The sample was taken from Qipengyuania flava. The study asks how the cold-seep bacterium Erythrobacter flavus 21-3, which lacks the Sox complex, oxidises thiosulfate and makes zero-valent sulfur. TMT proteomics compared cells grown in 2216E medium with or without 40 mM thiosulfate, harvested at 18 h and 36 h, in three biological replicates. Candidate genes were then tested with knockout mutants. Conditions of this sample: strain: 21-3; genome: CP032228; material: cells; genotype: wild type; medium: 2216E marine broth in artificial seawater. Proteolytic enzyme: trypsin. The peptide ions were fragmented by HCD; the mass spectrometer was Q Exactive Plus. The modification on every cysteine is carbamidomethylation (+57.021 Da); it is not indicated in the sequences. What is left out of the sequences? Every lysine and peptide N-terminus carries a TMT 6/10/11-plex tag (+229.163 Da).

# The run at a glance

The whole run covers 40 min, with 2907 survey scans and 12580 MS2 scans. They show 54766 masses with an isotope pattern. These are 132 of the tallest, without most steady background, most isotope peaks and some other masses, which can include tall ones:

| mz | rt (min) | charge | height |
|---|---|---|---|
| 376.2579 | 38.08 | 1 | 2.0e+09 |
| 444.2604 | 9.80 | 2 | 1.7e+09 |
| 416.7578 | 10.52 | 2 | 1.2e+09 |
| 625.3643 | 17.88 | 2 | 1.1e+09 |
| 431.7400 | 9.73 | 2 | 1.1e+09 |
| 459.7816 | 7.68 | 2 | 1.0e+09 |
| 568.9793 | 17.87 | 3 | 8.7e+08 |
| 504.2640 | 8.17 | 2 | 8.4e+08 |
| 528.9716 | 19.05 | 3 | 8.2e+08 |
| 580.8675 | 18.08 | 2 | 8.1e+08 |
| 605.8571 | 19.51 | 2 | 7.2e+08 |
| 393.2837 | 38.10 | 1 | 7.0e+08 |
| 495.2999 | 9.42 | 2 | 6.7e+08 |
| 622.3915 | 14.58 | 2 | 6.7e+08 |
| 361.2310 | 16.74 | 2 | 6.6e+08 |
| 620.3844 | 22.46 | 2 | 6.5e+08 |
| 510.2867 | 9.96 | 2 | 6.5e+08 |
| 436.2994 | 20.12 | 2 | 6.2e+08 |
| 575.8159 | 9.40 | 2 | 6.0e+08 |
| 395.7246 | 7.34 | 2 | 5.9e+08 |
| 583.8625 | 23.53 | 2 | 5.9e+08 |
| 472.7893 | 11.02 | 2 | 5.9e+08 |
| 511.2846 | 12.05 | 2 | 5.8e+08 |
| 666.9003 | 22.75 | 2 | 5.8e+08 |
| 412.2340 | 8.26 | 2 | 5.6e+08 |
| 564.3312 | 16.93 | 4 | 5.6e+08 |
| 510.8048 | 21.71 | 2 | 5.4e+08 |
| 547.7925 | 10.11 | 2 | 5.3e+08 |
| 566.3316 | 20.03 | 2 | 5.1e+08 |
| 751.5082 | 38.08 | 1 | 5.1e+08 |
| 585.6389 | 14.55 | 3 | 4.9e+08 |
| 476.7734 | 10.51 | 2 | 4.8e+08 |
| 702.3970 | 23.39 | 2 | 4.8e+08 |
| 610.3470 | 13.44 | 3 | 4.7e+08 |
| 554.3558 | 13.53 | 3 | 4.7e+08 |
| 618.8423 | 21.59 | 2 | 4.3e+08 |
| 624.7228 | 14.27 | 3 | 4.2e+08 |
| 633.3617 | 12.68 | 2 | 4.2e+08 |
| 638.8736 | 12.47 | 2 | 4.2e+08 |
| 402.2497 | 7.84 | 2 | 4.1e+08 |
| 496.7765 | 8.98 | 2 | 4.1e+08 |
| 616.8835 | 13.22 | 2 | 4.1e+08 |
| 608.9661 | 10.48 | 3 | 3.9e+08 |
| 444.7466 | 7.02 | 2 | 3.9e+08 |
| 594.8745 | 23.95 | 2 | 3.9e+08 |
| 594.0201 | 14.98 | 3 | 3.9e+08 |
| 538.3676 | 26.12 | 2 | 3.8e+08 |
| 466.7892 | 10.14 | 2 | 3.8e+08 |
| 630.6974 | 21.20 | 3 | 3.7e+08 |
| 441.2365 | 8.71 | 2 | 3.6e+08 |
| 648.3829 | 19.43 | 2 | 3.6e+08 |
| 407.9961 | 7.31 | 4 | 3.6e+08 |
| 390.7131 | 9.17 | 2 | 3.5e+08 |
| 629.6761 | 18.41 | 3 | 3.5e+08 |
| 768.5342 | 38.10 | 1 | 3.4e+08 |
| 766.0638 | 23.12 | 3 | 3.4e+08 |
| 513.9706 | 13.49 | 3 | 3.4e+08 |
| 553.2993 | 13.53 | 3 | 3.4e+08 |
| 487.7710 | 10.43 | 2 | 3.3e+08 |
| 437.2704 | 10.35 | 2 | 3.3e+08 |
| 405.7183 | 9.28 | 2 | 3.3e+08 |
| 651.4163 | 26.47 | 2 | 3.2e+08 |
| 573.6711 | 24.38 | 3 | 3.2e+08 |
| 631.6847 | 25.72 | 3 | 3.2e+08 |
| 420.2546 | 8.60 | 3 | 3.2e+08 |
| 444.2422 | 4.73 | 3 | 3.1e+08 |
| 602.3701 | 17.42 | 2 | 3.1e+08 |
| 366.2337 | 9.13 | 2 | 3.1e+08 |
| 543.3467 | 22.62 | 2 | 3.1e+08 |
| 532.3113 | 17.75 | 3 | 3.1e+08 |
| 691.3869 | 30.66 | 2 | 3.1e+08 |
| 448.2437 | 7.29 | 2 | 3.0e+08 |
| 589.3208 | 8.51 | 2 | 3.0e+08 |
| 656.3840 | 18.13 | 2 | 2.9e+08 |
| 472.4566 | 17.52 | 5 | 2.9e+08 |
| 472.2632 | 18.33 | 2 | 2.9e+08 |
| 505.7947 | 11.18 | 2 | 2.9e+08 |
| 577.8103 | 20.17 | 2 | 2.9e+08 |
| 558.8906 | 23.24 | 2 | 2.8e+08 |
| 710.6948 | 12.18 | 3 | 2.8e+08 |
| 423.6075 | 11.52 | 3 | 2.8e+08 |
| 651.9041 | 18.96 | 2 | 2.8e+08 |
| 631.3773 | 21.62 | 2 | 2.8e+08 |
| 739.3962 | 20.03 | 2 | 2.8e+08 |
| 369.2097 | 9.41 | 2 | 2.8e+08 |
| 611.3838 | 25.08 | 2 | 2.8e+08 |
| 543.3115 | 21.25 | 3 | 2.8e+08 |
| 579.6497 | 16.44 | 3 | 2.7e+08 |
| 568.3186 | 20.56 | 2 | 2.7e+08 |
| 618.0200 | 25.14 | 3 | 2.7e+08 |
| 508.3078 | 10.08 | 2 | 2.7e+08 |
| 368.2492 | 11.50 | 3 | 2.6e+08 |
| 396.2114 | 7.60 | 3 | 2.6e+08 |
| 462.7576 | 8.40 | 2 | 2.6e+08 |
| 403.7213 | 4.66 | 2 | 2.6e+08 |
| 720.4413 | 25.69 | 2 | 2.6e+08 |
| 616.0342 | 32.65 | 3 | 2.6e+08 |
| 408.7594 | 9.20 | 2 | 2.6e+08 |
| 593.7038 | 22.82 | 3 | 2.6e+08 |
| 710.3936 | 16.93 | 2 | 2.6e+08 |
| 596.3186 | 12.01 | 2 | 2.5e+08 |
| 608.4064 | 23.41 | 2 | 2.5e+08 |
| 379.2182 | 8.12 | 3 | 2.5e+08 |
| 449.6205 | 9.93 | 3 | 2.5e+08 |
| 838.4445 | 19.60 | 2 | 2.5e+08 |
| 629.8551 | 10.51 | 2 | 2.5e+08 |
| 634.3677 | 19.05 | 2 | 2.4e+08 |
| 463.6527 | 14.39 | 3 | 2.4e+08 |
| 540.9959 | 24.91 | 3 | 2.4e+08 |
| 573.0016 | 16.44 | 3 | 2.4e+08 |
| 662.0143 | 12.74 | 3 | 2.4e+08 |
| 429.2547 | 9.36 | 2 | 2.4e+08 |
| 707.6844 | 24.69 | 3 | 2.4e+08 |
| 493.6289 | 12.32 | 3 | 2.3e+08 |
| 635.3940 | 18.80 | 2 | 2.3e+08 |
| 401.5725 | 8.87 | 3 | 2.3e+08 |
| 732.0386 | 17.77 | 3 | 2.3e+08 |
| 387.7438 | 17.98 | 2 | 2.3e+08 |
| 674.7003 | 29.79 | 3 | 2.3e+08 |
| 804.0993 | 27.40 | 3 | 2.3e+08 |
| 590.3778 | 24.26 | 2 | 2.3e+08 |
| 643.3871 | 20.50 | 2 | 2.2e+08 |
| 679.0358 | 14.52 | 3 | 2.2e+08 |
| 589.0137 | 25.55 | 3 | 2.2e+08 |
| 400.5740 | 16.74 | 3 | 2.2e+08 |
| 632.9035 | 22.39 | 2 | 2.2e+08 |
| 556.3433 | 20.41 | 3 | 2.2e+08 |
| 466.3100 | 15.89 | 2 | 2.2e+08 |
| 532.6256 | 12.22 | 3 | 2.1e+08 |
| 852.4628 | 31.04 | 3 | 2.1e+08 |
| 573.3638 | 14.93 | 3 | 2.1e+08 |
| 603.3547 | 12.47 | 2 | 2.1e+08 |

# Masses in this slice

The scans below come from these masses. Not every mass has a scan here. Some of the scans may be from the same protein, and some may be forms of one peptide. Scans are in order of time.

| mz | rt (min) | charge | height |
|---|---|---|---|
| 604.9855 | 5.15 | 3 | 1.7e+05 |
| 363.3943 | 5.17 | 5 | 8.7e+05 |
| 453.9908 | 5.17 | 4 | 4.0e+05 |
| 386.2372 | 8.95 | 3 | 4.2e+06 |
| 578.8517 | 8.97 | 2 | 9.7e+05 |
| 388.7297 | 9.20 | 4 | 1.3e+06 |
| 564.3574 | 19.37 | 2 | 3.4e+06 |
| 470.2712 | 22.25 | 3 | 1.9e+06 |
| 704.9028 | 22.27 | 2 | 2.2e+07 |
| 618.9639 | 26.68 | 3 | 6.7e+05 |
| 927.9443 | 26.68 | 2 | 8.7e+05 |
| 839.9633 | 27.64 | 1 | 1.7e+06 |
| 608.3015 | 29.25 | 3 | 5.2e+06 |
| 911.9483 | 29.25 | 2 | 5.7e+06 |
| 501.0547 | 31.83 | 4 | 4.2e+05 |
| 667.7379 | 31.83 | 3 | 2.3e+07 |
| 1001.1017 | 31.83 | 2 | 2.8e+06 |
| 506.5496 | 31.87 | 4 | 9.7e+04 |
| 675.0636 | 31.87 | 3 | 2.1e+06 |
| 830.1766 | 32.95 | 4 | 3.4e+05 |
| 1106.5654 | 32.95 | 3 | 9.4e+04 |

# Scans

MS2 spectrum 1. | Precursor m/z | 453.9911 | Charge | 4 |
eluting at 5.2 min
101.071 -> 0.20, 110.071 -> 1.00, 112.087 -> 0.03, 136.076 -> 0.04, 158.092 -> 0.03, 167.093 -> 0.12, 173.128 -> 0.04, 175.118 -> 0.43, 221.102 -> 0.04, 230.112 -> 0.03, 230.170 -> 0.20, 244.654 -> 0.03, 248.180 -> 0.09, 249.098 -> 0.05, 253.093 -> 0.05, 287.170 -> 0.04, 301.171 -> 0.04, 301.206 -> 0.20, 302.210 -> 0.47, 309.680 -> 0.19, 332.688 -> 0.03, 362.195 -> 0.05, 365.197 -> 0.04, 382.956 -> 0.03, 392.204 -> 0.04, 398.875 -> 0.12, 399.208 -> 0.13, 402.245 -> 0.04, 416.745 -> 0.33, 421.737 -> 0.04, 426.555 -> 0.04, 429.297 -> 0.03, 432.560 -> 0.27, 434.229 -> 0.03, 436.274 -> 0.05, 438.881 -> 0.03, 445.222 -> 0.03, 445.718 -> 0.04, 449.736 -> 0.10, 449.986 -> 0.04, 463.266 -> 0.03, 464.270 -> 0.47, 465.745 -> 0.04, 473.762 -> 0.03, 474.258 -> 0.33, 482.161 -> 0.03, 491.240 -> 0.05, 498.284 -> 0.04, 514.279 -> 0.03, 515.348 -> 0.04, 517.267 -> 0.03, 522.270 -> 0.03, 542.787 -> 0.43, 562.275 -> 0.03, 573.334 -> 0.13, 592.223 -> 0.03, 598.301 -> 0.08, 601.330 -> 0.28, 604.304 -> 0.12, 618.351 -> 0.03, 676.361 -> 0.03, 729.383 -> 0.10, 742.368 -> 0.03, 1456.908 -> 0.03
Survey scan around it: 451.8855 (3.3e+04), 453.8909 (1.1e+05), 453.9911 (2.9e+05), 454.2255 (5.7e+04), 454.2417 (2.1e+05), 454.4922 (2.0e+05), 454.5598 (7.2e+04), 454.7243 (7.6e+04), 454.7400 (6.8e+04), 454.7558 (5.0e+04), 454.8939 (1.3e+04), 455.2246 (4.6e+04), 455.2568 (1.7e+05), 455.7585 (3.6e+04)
Putative peptide: AYHQHDGGDAKR
Reliability: secure, 99%
Source protein: Acetylornithine aminotransferase (argD, A0A3T1CEM2, Qipengyuania flava)
What each peak is:
101.071: Imm-Q
110.071: Imm-H
112.087: Imm-R-NH3
136.076: Imm-Y
158.092: y1-NH3
175.118: y1
230.170: cleaved tag
253.093: HD internal
301.171: b3++
301.206: b1
302.210: y3++
362.195: y8+++
365.197: b4++
416.745: y6++
436.274: a2
449.736: precursor-NH3++++
449.986: precursor-NH3++++ isotope
464.270: b2
465.745: y7-NH3++
474.258: y7++
491.240: b6++
515.348: y2-NH3
542.787: y8++
573.334: a3
598.301: y9-NH3++
601.330: b3
729.383: b4

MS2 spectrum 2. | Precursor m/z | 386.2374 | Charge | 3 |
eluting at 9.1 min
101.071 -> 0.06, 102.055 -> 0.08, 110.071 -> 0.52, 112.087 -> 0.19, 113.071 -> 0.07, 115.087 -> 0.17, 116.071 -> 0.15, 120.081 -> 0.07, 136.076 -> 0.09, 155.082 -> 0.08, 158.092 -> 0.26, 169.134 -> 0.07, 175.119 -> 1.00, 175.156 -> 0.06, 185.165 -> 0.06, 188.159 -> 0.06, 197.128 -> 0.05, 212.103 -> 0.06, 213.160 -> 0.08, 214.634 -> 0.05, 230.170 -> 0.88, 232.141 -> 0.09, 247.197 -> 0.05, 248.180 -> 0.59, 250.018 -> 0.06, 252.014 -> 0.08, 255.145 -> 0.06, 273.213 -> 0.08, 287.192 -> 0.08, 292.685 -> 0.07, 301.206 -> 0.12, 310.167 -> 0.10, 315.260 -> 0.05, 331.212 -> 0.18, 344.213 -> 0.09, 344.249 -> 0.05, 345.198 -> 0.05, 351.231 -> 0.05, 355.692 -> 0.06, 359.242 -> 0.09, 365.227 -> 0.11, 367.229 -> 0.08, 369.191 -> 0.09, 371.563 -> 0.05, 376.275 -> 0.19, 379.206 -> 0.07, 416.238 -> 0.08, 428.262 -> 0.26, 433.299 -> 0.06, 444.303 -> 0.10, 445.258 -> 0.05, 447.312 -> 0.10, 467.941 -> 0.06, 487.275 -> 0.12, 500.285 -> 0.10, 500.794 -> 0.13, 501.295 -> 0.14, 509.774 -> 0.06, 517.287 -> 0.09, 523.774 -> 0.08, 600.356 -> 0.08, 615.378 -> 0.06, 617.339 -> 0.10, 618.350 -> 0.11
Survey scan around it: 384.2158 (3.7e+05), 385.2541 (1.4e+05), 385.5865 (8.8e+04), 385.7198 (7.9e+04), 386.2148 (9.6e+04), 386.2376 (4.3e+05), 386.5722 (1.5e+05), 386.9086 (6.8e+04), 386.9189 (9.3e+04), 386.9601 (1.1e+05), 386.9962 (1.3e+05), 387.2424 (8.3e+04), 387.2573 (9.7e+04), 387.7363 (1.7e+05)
Putative peptide: TLERPVGR
Reliability: secure, 99%
Source protein: GNAT family N-acetyltransferase (D0Y83_07815, A0A5P6NAY4, Qipengyuania flava)
What each peak is:
102.055: Imm-E
112.087: Imm-R-NH3
158.092: y1-NH3
175.119: y1
214.634: y4++
230.170: cleaved tag
232.141: y2
292.685: y5++
365.227: b4++
428.262: y4
444.303: b2

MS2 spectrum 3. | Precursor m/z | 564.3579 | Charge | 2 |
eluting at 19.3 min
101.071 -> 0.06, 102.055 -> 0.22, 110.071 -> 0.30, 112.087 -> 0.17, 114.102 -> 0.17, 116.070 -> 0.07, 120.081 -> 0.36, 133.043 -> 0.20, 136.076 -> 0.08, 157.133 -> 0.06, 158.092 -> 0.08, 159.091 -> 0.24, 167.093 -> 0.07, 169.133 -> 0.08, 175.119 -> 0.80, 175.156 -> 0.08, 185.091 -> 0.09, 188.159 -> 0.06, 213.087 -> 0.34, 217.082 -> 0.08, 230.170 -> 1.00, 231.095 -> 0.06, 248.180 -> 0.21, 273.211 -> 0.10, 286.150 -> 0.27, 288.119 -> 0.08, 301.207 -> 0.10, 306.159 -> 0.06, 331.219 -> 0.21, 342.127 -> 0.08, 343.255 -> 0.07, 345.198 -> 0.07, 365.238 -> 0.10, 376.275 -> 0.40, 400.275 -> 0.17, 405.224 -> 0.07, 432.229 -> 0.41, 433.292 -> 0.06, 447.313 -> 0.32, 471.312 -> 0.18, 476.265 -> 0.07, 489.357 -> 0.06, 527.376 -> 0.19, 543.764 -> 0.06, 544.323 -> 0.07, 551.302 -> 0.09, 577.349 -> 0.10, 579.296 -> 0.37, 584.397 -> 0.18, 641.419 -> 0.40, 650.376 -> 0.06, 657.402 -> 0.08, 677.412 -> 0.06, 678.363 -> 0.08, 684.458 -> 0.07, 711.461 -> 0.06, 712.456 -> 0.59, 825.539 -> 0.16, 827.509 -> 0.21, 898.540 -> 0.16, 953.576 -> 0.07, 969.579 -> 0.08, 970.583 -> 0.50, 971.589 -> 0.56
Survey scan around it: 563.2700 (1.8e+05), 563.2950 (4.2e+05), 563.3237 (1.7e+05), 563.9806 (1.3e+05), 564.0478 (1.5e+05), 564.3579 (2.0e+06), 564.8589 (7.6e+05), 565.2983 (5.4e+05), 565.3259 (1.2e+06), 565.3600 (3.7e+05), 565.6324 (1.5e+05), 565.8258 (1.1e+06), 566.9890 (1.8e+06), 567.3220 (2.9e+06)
Putative peptide: AGLIGAIQR
Reliability: secure, 99%
Source protein: Acetylornithine aminotransferase (argD, A0A3T1CEM2, Qipengyuania flava)
What each peak is:
101.071: Imm-Q
112.087: Imm-R-NH3
158.092: y1-NH3
175.119: y1
230.170: cleaved tag
273.211: a1
286.150: y2-NH3
301.207: b1
471.312: b3
544.323: y5
584.397: b4
641.419: b5
657.402: y6
684.458: a6
712.456: b6
825.539: b7
827.509: y8

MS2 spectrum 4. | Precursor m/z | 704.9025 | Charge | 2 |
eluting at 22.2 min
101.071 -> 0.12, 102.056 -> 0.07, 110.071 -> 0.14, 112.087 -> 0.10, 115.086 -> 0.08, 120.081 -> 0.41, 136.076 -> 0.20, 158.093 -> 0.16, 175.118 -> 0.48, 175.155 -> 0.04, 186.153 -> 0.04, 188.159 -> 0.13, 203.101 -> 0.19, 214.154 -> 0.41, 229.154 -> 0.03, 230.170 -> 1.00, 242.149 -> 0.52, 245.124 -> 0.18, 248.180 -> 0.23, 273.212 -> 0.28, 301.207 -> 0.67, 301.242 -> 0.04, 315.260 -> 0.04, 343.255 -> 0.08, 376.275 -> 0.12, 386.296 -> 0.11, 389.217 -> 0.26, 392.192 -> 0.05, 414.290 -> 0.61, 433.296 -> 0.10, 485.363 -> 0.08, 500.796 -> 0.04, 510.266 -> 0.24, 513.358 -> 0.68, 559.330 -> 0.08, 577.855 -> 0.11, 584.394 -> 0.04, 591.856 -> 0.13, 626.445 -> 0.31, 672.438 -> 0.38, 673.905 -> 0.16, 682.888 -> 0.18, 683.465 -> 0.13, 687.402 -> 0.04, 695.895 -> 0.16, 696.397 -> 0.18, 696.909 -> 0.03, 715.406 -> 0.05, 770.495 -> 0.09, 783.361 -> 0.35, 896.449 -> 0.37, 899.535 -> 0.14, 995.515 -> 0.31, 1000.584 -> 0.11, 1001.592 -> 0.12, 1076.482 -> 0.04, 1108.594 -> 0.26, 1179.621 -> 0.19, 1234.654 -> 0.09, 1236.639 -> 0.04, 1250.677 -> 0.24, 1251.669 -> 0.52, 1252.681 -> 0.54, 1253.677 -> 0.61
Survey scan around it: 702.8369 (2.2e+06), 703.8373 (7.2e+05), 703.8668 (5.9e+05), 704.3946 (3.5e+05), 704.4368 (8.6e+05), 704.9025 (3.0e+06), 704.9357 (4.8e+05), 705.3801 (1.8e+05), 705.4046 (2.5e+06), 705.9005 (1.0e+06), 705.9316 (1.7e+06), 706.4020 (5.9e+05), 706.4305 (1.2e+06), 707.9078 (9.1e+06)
Putative peptide: ALVIGSETFSR
Reliability: secure, 99%
Source protein: Beta-ketoacyl-[acyl-carrier-protein] synthase III (fabH, A0A5P6NE61, Qipengyuania flava)
What each peak is:
102.056: Imm-E
112.087: Imm-R-NH3
120.081: Imm-F
158.093: y1-NH3
175.118: y1
230.170: cleaved tag
245.124: y2-NH3
273.212: a1
301.207: b1
386.296: a2
414.290: b2
485.363: a3
510.266: y4
513.358: b3
626.445: b4
683.465: b5
695.895: precursor-H2O++
696.397: precursor-H2O++ isotope
770.495: b6
783.361: y7
896.449: y8
899.535: b7
995.515: y9
1000.584: b8
1001.592: b8 isotope
1108.594: y10

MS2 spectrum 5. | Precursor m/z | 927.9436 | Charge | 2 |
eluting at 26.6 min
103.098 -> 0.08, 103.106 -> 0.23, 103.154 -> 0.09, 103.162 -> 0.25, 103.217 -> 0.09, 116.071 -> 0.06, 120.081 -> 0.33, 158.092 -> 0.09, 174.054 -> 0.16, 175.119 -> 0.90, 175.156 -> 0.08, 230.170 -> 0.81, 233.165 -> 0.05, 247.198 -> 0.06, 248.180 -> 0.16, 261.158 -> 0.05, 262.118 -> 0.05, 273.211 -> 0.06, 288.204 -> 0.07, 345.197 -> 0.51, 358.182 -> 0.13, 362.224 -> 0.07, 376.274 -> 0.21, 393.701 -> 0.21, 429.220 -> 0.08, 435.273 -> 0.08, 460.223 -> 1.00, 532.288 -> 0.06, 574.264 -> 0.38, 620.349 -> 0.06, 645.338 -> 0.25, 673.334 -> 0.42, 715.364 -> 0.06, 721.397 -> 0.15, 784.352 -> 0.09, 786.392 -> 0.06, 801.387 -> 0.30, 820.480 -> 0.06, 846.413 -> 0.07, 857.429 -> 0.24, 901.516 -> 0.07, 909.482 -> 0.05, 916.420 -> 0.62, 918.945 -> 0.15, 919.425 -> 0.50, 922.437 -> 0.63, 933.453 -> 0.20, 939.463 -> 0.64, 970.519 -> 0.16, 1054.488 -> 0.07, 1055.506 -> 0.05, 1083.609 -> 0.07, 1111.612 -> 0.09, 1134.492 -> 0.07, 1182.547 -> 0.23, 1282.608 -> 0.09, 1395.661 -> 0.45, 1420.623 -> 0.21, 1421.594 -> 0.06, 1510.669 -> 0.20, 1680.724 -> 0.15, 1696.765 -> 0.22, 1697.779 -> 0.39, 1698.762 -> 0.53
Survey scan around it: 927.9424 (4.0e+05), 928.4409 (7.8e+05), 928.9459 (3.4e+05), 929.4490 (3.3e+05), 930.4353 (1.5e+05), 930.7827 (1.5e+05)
Putative peptide: DDNVQDW[+31.9898]TANFLR
Reliability: probable, 90%
Source protein: Alpha,alpha-trehalose-phosphate synthase (ostA, A0A3T1CK86, Qipengyuania flava)
What each peak is:
120.081: Imm-F
158.092: y1-NH3
175.119: y1
230.170: cleaved tag
233.165: FL-CO internal
261.158: FL internal
262.118: NF internal
288.204: y2
345.197: b1
435.273: y3
460.223: b2
532.288: y4-NH3
574.264: b3
620.349: y5
645.338: a4
673.334: b4
721.397: y6
784.352: b5-NH3
801.387: b5
916.420: b6
918.945: precursor-H2O++
919.425: precursor-NH3++
922.437: y7-NH3
939.463: y7
1054.488: y8
1134.492: b7
1182.547: y9
1395.661: y11
1420.623: b10
1510.669: y12

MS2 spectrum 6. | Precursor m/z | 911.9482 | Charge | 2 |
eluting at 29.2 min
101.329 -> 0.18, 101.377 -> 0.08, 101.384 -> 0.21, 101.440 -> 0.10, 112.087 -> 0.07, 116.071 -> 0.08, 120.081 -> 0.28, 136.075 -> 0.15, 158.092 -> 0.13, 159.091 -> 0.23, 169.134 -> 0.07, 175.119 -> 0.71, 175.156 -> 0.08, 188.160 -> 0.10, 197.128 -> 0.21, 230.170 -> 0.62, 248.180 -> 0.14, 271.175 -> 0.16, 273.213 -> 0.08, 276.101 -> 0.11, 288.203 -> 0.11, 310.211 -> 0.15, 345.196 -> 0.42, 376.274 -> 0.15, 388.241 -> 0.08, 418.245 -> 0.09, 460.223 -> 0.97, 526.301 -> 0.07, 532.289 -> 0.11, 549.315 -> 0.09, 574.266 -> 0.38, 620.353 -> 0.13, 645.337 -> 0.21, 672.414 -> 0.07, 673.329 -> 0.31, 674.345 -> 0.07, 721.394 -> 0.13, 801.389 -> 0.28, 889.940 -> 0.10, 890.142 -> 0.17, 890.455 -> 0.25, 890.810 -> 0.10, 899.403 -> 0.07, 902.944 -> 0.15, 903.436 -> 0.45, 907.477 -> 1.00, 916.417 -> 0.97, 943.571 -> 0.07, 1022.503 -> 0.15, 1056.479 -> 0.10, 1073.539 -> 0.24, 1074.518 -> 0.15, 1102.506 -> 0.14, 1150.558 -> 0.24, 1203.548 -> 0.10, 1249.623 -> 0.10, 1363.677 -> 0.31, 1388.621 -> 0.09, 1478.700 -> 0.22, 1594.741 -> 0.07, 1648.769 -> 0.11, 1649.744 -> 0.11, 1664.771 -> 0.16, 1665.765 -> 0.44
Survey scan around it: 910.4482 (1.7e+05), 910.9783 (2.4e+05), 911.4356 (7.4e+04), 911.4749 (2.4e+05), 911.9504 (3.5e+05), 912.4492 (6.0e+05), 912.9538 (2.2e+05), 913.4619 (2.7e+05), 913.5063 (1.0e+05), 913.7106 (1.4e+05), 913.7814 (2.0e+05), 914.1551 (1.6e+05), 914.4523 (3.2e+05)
Against scan 5, the neutral mass is about 31.99 Da lighter. Shared peaks include that scan's b3, b4, b5, b6, y1, y2, y5 and y6. Shifted by that mass: scan 5's b7 to 1102.506, b10 to 1388.621, y7 to 907.477, y8 to 1022.503, y9 to 1150.558.
Putative peptide: DDNVQDWTANFLR
Reliability: secure, 99%
Source protein: Alpha,alpha-trehalose-phosphate synthase (ostA, A0A3T1CK86, Qipengyuania flava)
What each peak is:
112.087: Imm-R-NH3
120.081: Imm-F
158.092: y1-NH3
159.091: Imm-W
175.119: y1
230.170: cleaved tag
271.175: y2-NH3
288.203: y2
345.196: b1
418.245: y3-NH3
460.223: b2
532.289: y4-NH3
549.315: y4
574.266: b3
620.353: y5
645.337: a4
673.329: b4
721.394: y6
801.389: b5
890.455: y7-NH3
899.403: b6-NH3
902.944: precursor-H2O++
903.436: precursor-NH3++
907.477: y7
916.417: b6
1022.503: y8
1102.506: b7
1150.558: y9
1203.548: b8
1249.623: y10
1363.677: y11
1388.621: b10
1478.700: y12
1648.769: b12

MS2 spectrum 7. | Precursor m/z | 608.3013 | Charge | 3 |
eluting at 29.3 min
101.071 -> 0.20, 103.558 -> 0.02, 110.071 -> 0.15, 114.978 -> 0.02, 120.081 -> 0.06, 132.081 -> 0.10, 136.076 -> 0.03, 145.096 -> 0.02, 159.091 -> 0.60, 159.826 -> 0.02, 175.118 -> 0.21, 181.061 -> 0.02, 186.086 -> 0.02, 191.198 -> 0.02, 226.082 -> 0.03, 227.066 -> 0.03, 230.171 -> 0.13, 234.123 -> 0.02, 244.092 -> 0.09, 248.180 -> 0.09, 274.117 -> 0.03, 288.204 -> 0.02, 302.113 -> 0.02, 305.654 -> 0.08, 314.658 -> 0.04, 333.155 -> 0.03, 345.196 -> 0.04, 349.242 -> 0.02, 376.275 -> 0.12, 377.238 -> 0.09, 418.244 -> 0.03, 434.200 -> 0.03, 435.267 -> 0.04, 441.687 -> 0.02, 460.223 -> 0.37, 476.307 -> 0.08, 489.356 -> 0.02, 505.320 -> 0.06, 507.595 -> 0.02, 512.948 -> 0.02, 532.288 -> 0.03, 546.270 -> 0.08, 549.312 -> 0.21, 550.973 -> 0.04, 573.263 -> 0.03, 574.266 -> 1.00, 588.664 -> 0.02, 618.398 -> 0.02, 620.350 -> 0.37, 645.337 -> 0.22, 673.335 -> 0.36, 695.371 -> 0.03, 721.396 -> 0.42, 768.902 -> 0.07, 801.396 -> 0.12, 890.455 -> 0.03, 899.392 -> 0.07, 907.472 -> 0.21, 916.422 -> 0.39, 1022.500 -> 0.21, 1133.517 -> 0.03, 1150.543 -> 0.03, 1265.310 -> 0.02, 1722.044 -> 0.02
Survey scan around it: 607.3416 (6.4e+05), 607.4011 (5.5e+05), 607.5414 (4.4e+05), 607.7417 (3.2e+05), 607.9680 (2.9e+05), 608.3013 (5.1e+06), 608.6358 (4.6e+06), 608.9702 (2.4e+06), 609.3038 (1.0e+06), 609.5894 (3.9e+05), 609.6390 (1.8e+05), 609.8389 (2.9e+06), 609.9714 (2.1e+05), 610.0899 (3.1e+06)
Same neutral mass as scan 6, in a different charge state and at about the same time. The peaks in common include scan 6's b6, y1, y2, y4, y5, y6, y7 and y8.
Putative peptide: DDNVQDWTANFLR
Reliability: secure, 99%
Source protein: Alpha,alpha-trehalose-phosphate synthase (ostA, A0A3T1CK86, Qipengyuania flava)
What each peak is:
101.071: Imm-Q
120.081: Imm-F
159.091: Imm-W
175.118: y1
186.086: AN internal
230.171: cleaved tag
244.092: QD internal
274.117: DW-CO internal
288.204: y2
302.113: DW internal
333.155: ANF internal
345.196: b1
418.244: y3-NH3
434.200: TANF internal
435.267: y3
460.223: b2
532.288: y4-NH3
546.270: a3
549.312: y4
574.266: b3
620.350: y5
645.337: a4
673.335: b4
721.396: y6
801.396: b5
890.455: y7-NH3
899.392: b6-NH3
907.472: y7
916.422: b6
1022.500: y8

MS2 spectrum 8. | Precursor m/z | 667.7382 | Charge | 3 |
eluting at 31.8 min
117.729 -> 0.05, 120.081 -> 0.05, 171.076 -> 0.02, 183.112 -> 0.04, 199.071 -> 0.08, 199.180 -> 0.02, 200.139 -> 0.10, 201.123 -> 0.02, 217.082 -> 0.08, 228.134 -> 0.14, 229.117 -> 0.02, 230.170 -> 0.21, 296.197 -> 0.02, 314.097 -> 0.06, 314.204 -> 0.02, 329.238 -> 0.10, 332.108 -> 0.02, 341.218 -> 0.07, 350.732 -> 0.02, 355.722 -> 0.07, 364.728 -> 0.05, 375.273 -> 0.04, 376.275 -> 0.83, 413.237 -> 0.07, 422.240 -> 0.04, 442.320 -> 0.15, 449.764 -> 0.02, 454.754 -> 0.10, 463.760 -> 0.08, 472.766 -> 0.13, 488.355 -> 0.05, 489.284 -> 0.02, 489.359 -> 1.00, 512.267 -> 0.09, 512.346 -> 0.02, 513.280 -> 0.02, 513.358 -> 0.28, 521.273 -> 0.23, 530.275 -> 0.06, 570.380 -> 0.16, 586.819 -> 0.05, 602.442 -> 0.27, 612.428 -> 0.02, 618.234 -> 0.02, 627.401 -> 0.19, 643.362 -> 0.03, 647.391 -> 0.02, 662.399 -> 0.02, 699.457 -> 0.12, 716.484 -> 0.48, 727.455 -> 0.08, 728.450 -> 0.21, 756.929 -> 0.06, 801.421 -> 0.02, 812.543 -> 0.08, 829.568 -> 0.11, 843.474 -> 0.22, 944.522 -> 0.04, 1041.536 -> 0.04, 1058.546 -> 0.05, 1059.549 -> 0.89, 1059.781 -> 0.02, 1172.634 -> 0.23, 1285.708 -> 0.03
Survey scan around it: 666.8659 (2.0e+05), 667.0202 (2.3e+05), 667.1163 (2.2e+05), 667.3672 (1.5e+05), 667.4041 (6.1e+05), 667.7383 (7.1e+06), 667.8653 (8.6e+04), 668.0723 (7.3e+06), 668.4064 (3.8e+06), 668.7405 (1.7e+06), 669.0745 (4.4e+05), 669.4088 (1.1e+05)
Putative peptide: VLAGGTDTDLLNLLK
Reliability: secure, 99%
Source protein: Ribosomal RNA large subunit methyltransferase E (rlmE, A0A5P6N9S4, Qipengyuania flava)
What each peak is:
199.071: TD-H2O internal
200.139: LN-CO internal
201.123: DL-CO internal
217.082: TD internal
228.134: LN internal
229.117: DL internal
230.170: cleaved tag
314.097: DTD-H2O internal
329.238: b1
332.108: DTD internal
341.218: LLN internal
376.275: y1
442.320: b2
489.359: y2
513.358: b3
570.380: b4
602.442: y3
627.401: b5
699.457: y4-NH3
716.484: y4
728.450: b6
812.543: y5-NH3
829.568: y5
843.474: b7
944.522: b8
1041.536: b9-H2O
1059.549: b9
1172.634: b10
1285.708: b11

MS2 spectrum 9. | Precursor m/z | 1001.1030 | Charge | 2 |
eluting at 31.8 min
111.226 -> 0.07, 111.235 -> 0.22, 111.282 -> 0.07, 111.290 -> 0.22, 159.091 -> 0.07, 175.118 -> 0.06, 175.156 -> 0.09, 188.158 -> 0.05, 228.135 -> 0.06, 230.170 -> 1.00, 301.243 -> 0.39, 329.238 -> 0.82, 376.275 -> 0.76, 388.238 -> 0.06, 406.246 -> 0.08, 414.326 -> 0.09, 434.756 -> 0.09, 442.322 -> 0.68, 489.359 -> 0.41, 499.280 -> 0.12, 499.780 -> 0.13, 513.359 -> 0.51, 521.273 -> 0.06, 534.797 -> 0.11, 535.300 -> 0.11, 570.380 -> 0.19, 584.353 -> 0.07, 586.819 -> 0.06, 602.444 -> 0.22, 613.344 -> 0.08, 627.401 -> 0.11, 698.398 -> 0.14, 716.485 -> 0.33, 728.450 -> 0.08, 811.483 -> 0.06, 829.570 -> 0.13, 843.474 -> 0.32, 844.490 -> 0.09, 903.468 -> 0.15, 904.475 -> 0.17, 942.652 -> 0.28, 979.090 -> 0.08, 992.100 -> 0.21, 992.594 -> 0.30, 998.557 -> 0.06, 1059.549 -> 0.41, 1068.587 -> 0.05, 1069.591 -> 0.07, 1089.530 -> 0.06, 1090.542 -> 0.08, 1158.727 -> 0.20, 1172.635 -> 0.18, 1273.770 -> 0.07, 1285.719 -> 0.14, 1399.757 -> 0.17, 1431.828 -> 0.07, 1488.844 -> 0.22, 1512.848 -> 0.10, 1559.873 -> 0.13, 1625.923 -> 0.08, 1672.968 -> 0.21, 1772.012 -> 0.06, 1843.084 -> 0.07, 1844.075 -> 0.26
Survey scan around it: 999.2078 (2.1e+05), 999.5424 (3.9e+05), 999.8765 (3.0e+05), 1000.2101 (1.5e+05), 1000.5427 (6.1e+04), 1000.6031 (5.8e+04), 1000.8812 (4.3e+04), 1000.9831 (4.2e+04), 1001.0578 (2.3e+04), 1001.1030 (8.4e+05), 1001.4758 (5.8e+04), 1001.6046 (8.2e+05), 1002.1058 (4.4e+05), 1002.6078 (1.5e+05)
The same neutral mass as scan 8, at another charge and at about the same time. Recurring here: that scan's b9, b10, b11, y1, y2, y3, y4 and y5.
Putative peptide: VLAGGTDTDLLNLLK
Reliability: secure, 99%
Source protein: Ribosomal RNA large subunit methyltransferase E (rlmE, A0A5P6N9S4, Qipengyuania flava)
What each peak is:
228.135: LN internal
230.170: cleaved tag
301.243: a1
329.238: b1
376.275: y1
414.326: a2
442.322: b2
489.359: y2
513.359: b3
570.380: b4
602.444: y3
627.401: b5
716.485: y4
728.450: b6
829.570: y5
843.474: b7
942.652: y6
992.100: precursor-H2O++
992.594: precursor-NH3++
1059.549: b9
1158.727: y8
1172.635: b10
1285.719: b11
1399.757: b12
1431.828: y11
1488.844: y12
1512.848: b13
1559.873: y13
1625.923: b14
1672.968: y14

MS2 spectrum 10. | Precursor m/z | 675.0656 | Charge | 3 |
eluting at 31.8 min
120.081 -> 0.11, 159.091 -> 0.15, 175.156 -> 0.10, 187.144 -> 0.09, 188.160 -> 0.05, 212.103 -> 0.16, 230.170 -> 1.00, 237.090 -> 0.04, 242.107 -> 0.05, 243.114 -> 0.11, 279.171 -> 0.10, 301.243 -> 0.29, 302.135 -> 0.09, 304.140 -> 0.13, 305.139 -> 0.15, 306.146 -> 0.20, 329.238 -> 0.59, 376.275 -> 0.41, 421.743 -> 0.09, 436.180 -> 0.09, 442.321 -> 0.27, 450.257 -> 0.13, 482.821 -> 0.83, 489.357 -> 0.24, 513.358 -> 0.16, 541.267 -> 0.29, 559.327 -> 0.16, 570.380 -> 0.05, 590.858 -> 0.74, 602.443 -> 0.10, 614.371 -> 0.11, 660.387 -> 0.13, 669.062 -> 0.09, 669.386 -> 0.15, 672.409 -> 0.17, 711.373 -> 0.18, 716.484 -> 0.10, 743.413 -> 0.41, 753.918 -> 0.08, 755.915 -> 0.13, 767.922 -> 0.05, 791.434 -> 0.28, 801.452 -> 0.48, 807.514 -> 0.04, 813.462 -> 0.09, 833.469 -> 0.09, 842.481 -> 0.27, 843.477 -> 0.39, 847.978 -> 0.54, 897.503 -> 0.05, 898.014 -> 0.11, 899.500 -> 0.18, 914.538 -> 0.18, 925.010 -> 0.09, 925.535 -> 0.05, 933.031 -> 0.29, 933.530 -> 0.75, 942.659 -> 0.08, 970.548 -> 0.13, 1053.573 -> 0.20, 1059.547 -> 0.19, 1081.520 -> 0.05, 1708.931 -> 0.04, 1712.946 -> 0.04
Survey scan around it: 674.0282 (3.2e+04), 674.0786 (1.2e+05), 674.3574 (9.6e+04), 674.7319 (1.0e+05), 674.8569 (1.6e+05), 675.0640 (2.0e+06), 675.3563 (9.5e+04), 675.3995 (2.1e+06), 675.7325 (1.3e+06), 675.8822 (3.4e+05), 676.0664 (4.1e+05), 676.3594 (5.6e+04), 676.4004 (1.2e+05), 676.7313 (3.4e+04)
Compared with scan 8, the neutral mass is about 21.98 Da heavier. The peaks in common include that scan's b2, b3, b4, b7, y1, y2, y3 and y4.
Putative peptide: VLAGGTDTDLLNLLK, carrying a sodium ion in place of a proton (+21.982 Da) at an undetermined site
Reliability: probable, 90%
Source protein: Ribosomal RNA large subunit methyltransferase E (rlmE, A0A5P6N9S4, Qipengyuania flava)
What each peak is:
230.170: cleaved tag
301.243: a1
329.238: b1
376.275: y1
442.321: b2
489.357: y2
513.358: b3
570.380: b4
590.858: y8++
602.443: y3
669.062: precursor-H2O+++
669.386: precursor-NH3+++
716.484: y4
755.915: y12++
791.434: y13++
843.477: b7
847.978: y14++
942.659: y6

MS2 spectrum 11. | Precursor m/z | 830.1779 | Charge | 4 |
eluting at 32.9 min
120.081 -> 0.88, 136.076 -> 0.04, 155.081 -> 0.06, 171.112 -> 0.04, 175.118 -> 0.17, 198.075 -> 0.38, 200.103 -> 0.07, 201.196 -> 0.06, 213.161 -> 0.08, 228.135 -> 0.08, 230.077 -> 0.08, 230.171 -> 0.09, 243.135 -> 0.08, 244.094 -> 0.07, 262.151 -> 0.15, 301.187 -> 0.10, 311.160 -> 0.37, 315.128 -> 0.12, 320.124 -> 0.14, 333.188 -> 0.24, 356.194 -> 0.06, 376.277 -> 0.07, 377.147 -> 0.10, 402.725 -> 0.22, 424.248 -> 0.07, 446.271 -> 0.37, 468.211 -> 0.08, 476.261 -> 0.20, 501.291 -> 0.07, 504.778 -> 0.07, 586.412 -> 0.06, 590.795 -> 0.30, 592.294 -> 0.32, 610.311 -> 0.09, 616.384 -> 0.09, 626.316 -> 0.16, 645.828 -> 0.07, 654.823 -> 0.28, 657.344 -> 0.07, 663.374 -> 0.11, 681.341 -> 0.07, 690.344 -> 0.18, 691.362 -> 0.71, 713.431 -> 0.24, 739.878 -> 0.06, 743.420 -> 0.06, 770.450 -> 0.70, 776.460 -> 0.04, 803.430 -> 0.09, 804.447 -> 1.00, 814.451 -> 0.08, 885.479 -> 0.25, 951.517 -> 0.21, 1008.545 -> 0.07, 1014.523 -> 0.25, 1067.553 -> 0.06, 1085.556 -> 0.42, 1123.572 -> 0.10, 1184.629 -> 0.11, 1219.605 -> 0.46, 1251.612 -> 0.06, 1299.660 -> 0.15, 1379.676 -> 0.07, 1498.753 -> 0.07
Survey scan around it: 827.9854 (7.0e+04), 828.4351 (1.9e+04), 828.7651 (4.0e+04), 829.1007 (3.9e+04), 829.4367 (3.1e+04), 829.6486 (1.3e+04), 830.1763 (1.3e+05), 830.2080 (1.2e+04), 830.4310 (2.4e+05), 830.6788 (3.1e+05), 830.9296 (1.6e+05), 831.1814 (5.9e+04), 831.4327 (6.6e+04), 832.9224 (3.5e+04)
Putative peptide: TTCVLFGDGAGAVVLEAQDVAEDGPGILASR
Reliability: secure, 99%
Source protein: Beta-ketoacyl-[acyl-carrier-protein] synthase III (fabH, A0A5P6NE61, Qipengyuania flava)
What each peak is:
120.081: Imm-F
155.081: GP internal
171.112: AV internal
175.118: y1
200.103: AQ internal
213.161: VL internal
228.135: GAV internal
230.077: GDG internal
230.171: cleaved tag
243.135: LE internal
244.094: QD internal
262.151: y2
315.128: AQD internal
320.124: FGD internal
333.188: y3
377.147: FGDG internal
446.271: y4
592.294: b3
616.384: y6
663.374: a4
691.362: b4
713.431: y7
770.450: y8
804.447: b5
885.479: y9
951.517: b6
1008.545: b7
1014.523: y10
1067.553: y11-H2O
1085.556: y11
1123.572: b8
1184.629: y12
1251.612: b10
1299.660: y13
1379.676: b12
1498.753: y15

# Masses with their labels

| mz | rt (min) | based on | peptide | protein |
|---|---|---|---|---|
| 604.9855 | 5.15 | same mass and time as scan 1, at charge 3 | AYHQHDGGDAKR | argD |
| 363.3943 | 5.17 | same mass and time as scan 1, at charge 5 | AYHQHDGGDAKR | argD |
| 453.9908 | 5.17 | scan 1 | AYHQHDGGDAKR | argD |
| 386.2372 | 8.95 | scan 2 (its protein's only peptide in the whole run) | TLERPVGR | GNAT family N-acetyltransferase (A0A5P6NAY4) (rests on one peptide) |
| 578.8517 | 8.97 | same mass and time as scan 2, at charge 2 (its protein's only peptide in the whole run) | TLERPVGR | GNAT family N-acetyltransferase (A0A5P6NAY4) (rests on one peptide) |
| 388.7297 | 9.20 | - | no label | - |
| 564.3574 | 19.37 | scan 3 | AGLIGAIQR | argD |
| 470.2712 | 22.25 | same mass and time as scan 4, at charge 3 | ALVIGSETFSR | fabH |
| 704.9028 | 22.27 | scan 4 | ALVIGSETFSR | fabH |
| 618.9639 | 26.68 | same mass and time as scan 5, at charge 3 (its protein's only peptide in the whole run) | DDNVQDW[+31.9898]TANFLR | ostA (rests on one peptide) |
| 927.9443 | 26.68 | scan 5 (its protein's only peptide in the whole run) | DDNVQDW[+31.9898]TANFLR | ostA (rests on one peptide) |
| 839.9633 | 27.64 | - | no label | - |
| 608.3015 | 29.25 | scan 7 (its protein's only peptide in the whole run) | DDNVQDWTANFLR | ostA (rests on one peptide) |
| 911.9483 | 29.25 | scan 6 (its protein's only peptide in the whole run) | DDNVQDWTANFLR | ostA (rests on one peptide) |
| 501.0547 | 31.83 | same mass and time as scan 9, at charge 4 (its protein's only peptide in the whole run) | VLAGGTDTDLLNLLK | rlmE (rests on one peptide) |
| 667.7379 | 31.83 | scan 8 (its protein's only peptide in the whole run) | VLAGGTDTDLLNLLK | rlmE (rests on one peptide) |
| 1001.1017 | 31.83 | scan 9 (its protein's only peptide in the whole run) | VLAGGTDTDLLNLLK | rlmE (rests on one peptide) |
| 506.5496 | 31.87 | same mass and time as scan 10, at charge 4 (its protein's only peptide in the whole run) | VLAGGTDTDLLNLLK plus a sodium ion in place of a proton (+21.982 Da), site not determined | rlmE (rests on one peptide) |
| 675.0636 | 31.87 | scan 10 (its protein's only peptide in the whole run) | VLAGGTDTDLLNLLK and a sodium ion in place of a proton (+21.982 Da), position not fixed by the fragments | rlmE (rests on one peptide) |
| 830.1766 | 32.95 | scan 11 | TTCVLFGDGAGAVVLEAQDVAEDGPGILASR | fabH |
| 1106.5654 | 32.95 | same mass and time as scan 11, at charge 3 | TTCVLFGDGAGAVVLEAQDVAEDGPGILASR | fabH |

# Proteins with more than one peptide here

- Scans 1 and 3: 2 peptides of Acetylornithine aminotransferase (argD, A0A3T1CEM2, Qipengyuania flava). These scans cover residues 50-58 and 110-121 of its 395 residues.
- Scans 4 and 11: 2 peptides of Beta-ketoacyl-[acyl-carrier-protein] synthase III (fabH, A0A5P6NE61, Qipengyuania flava). These scans cover residues 135-145 and 153-183 of its 321 residues.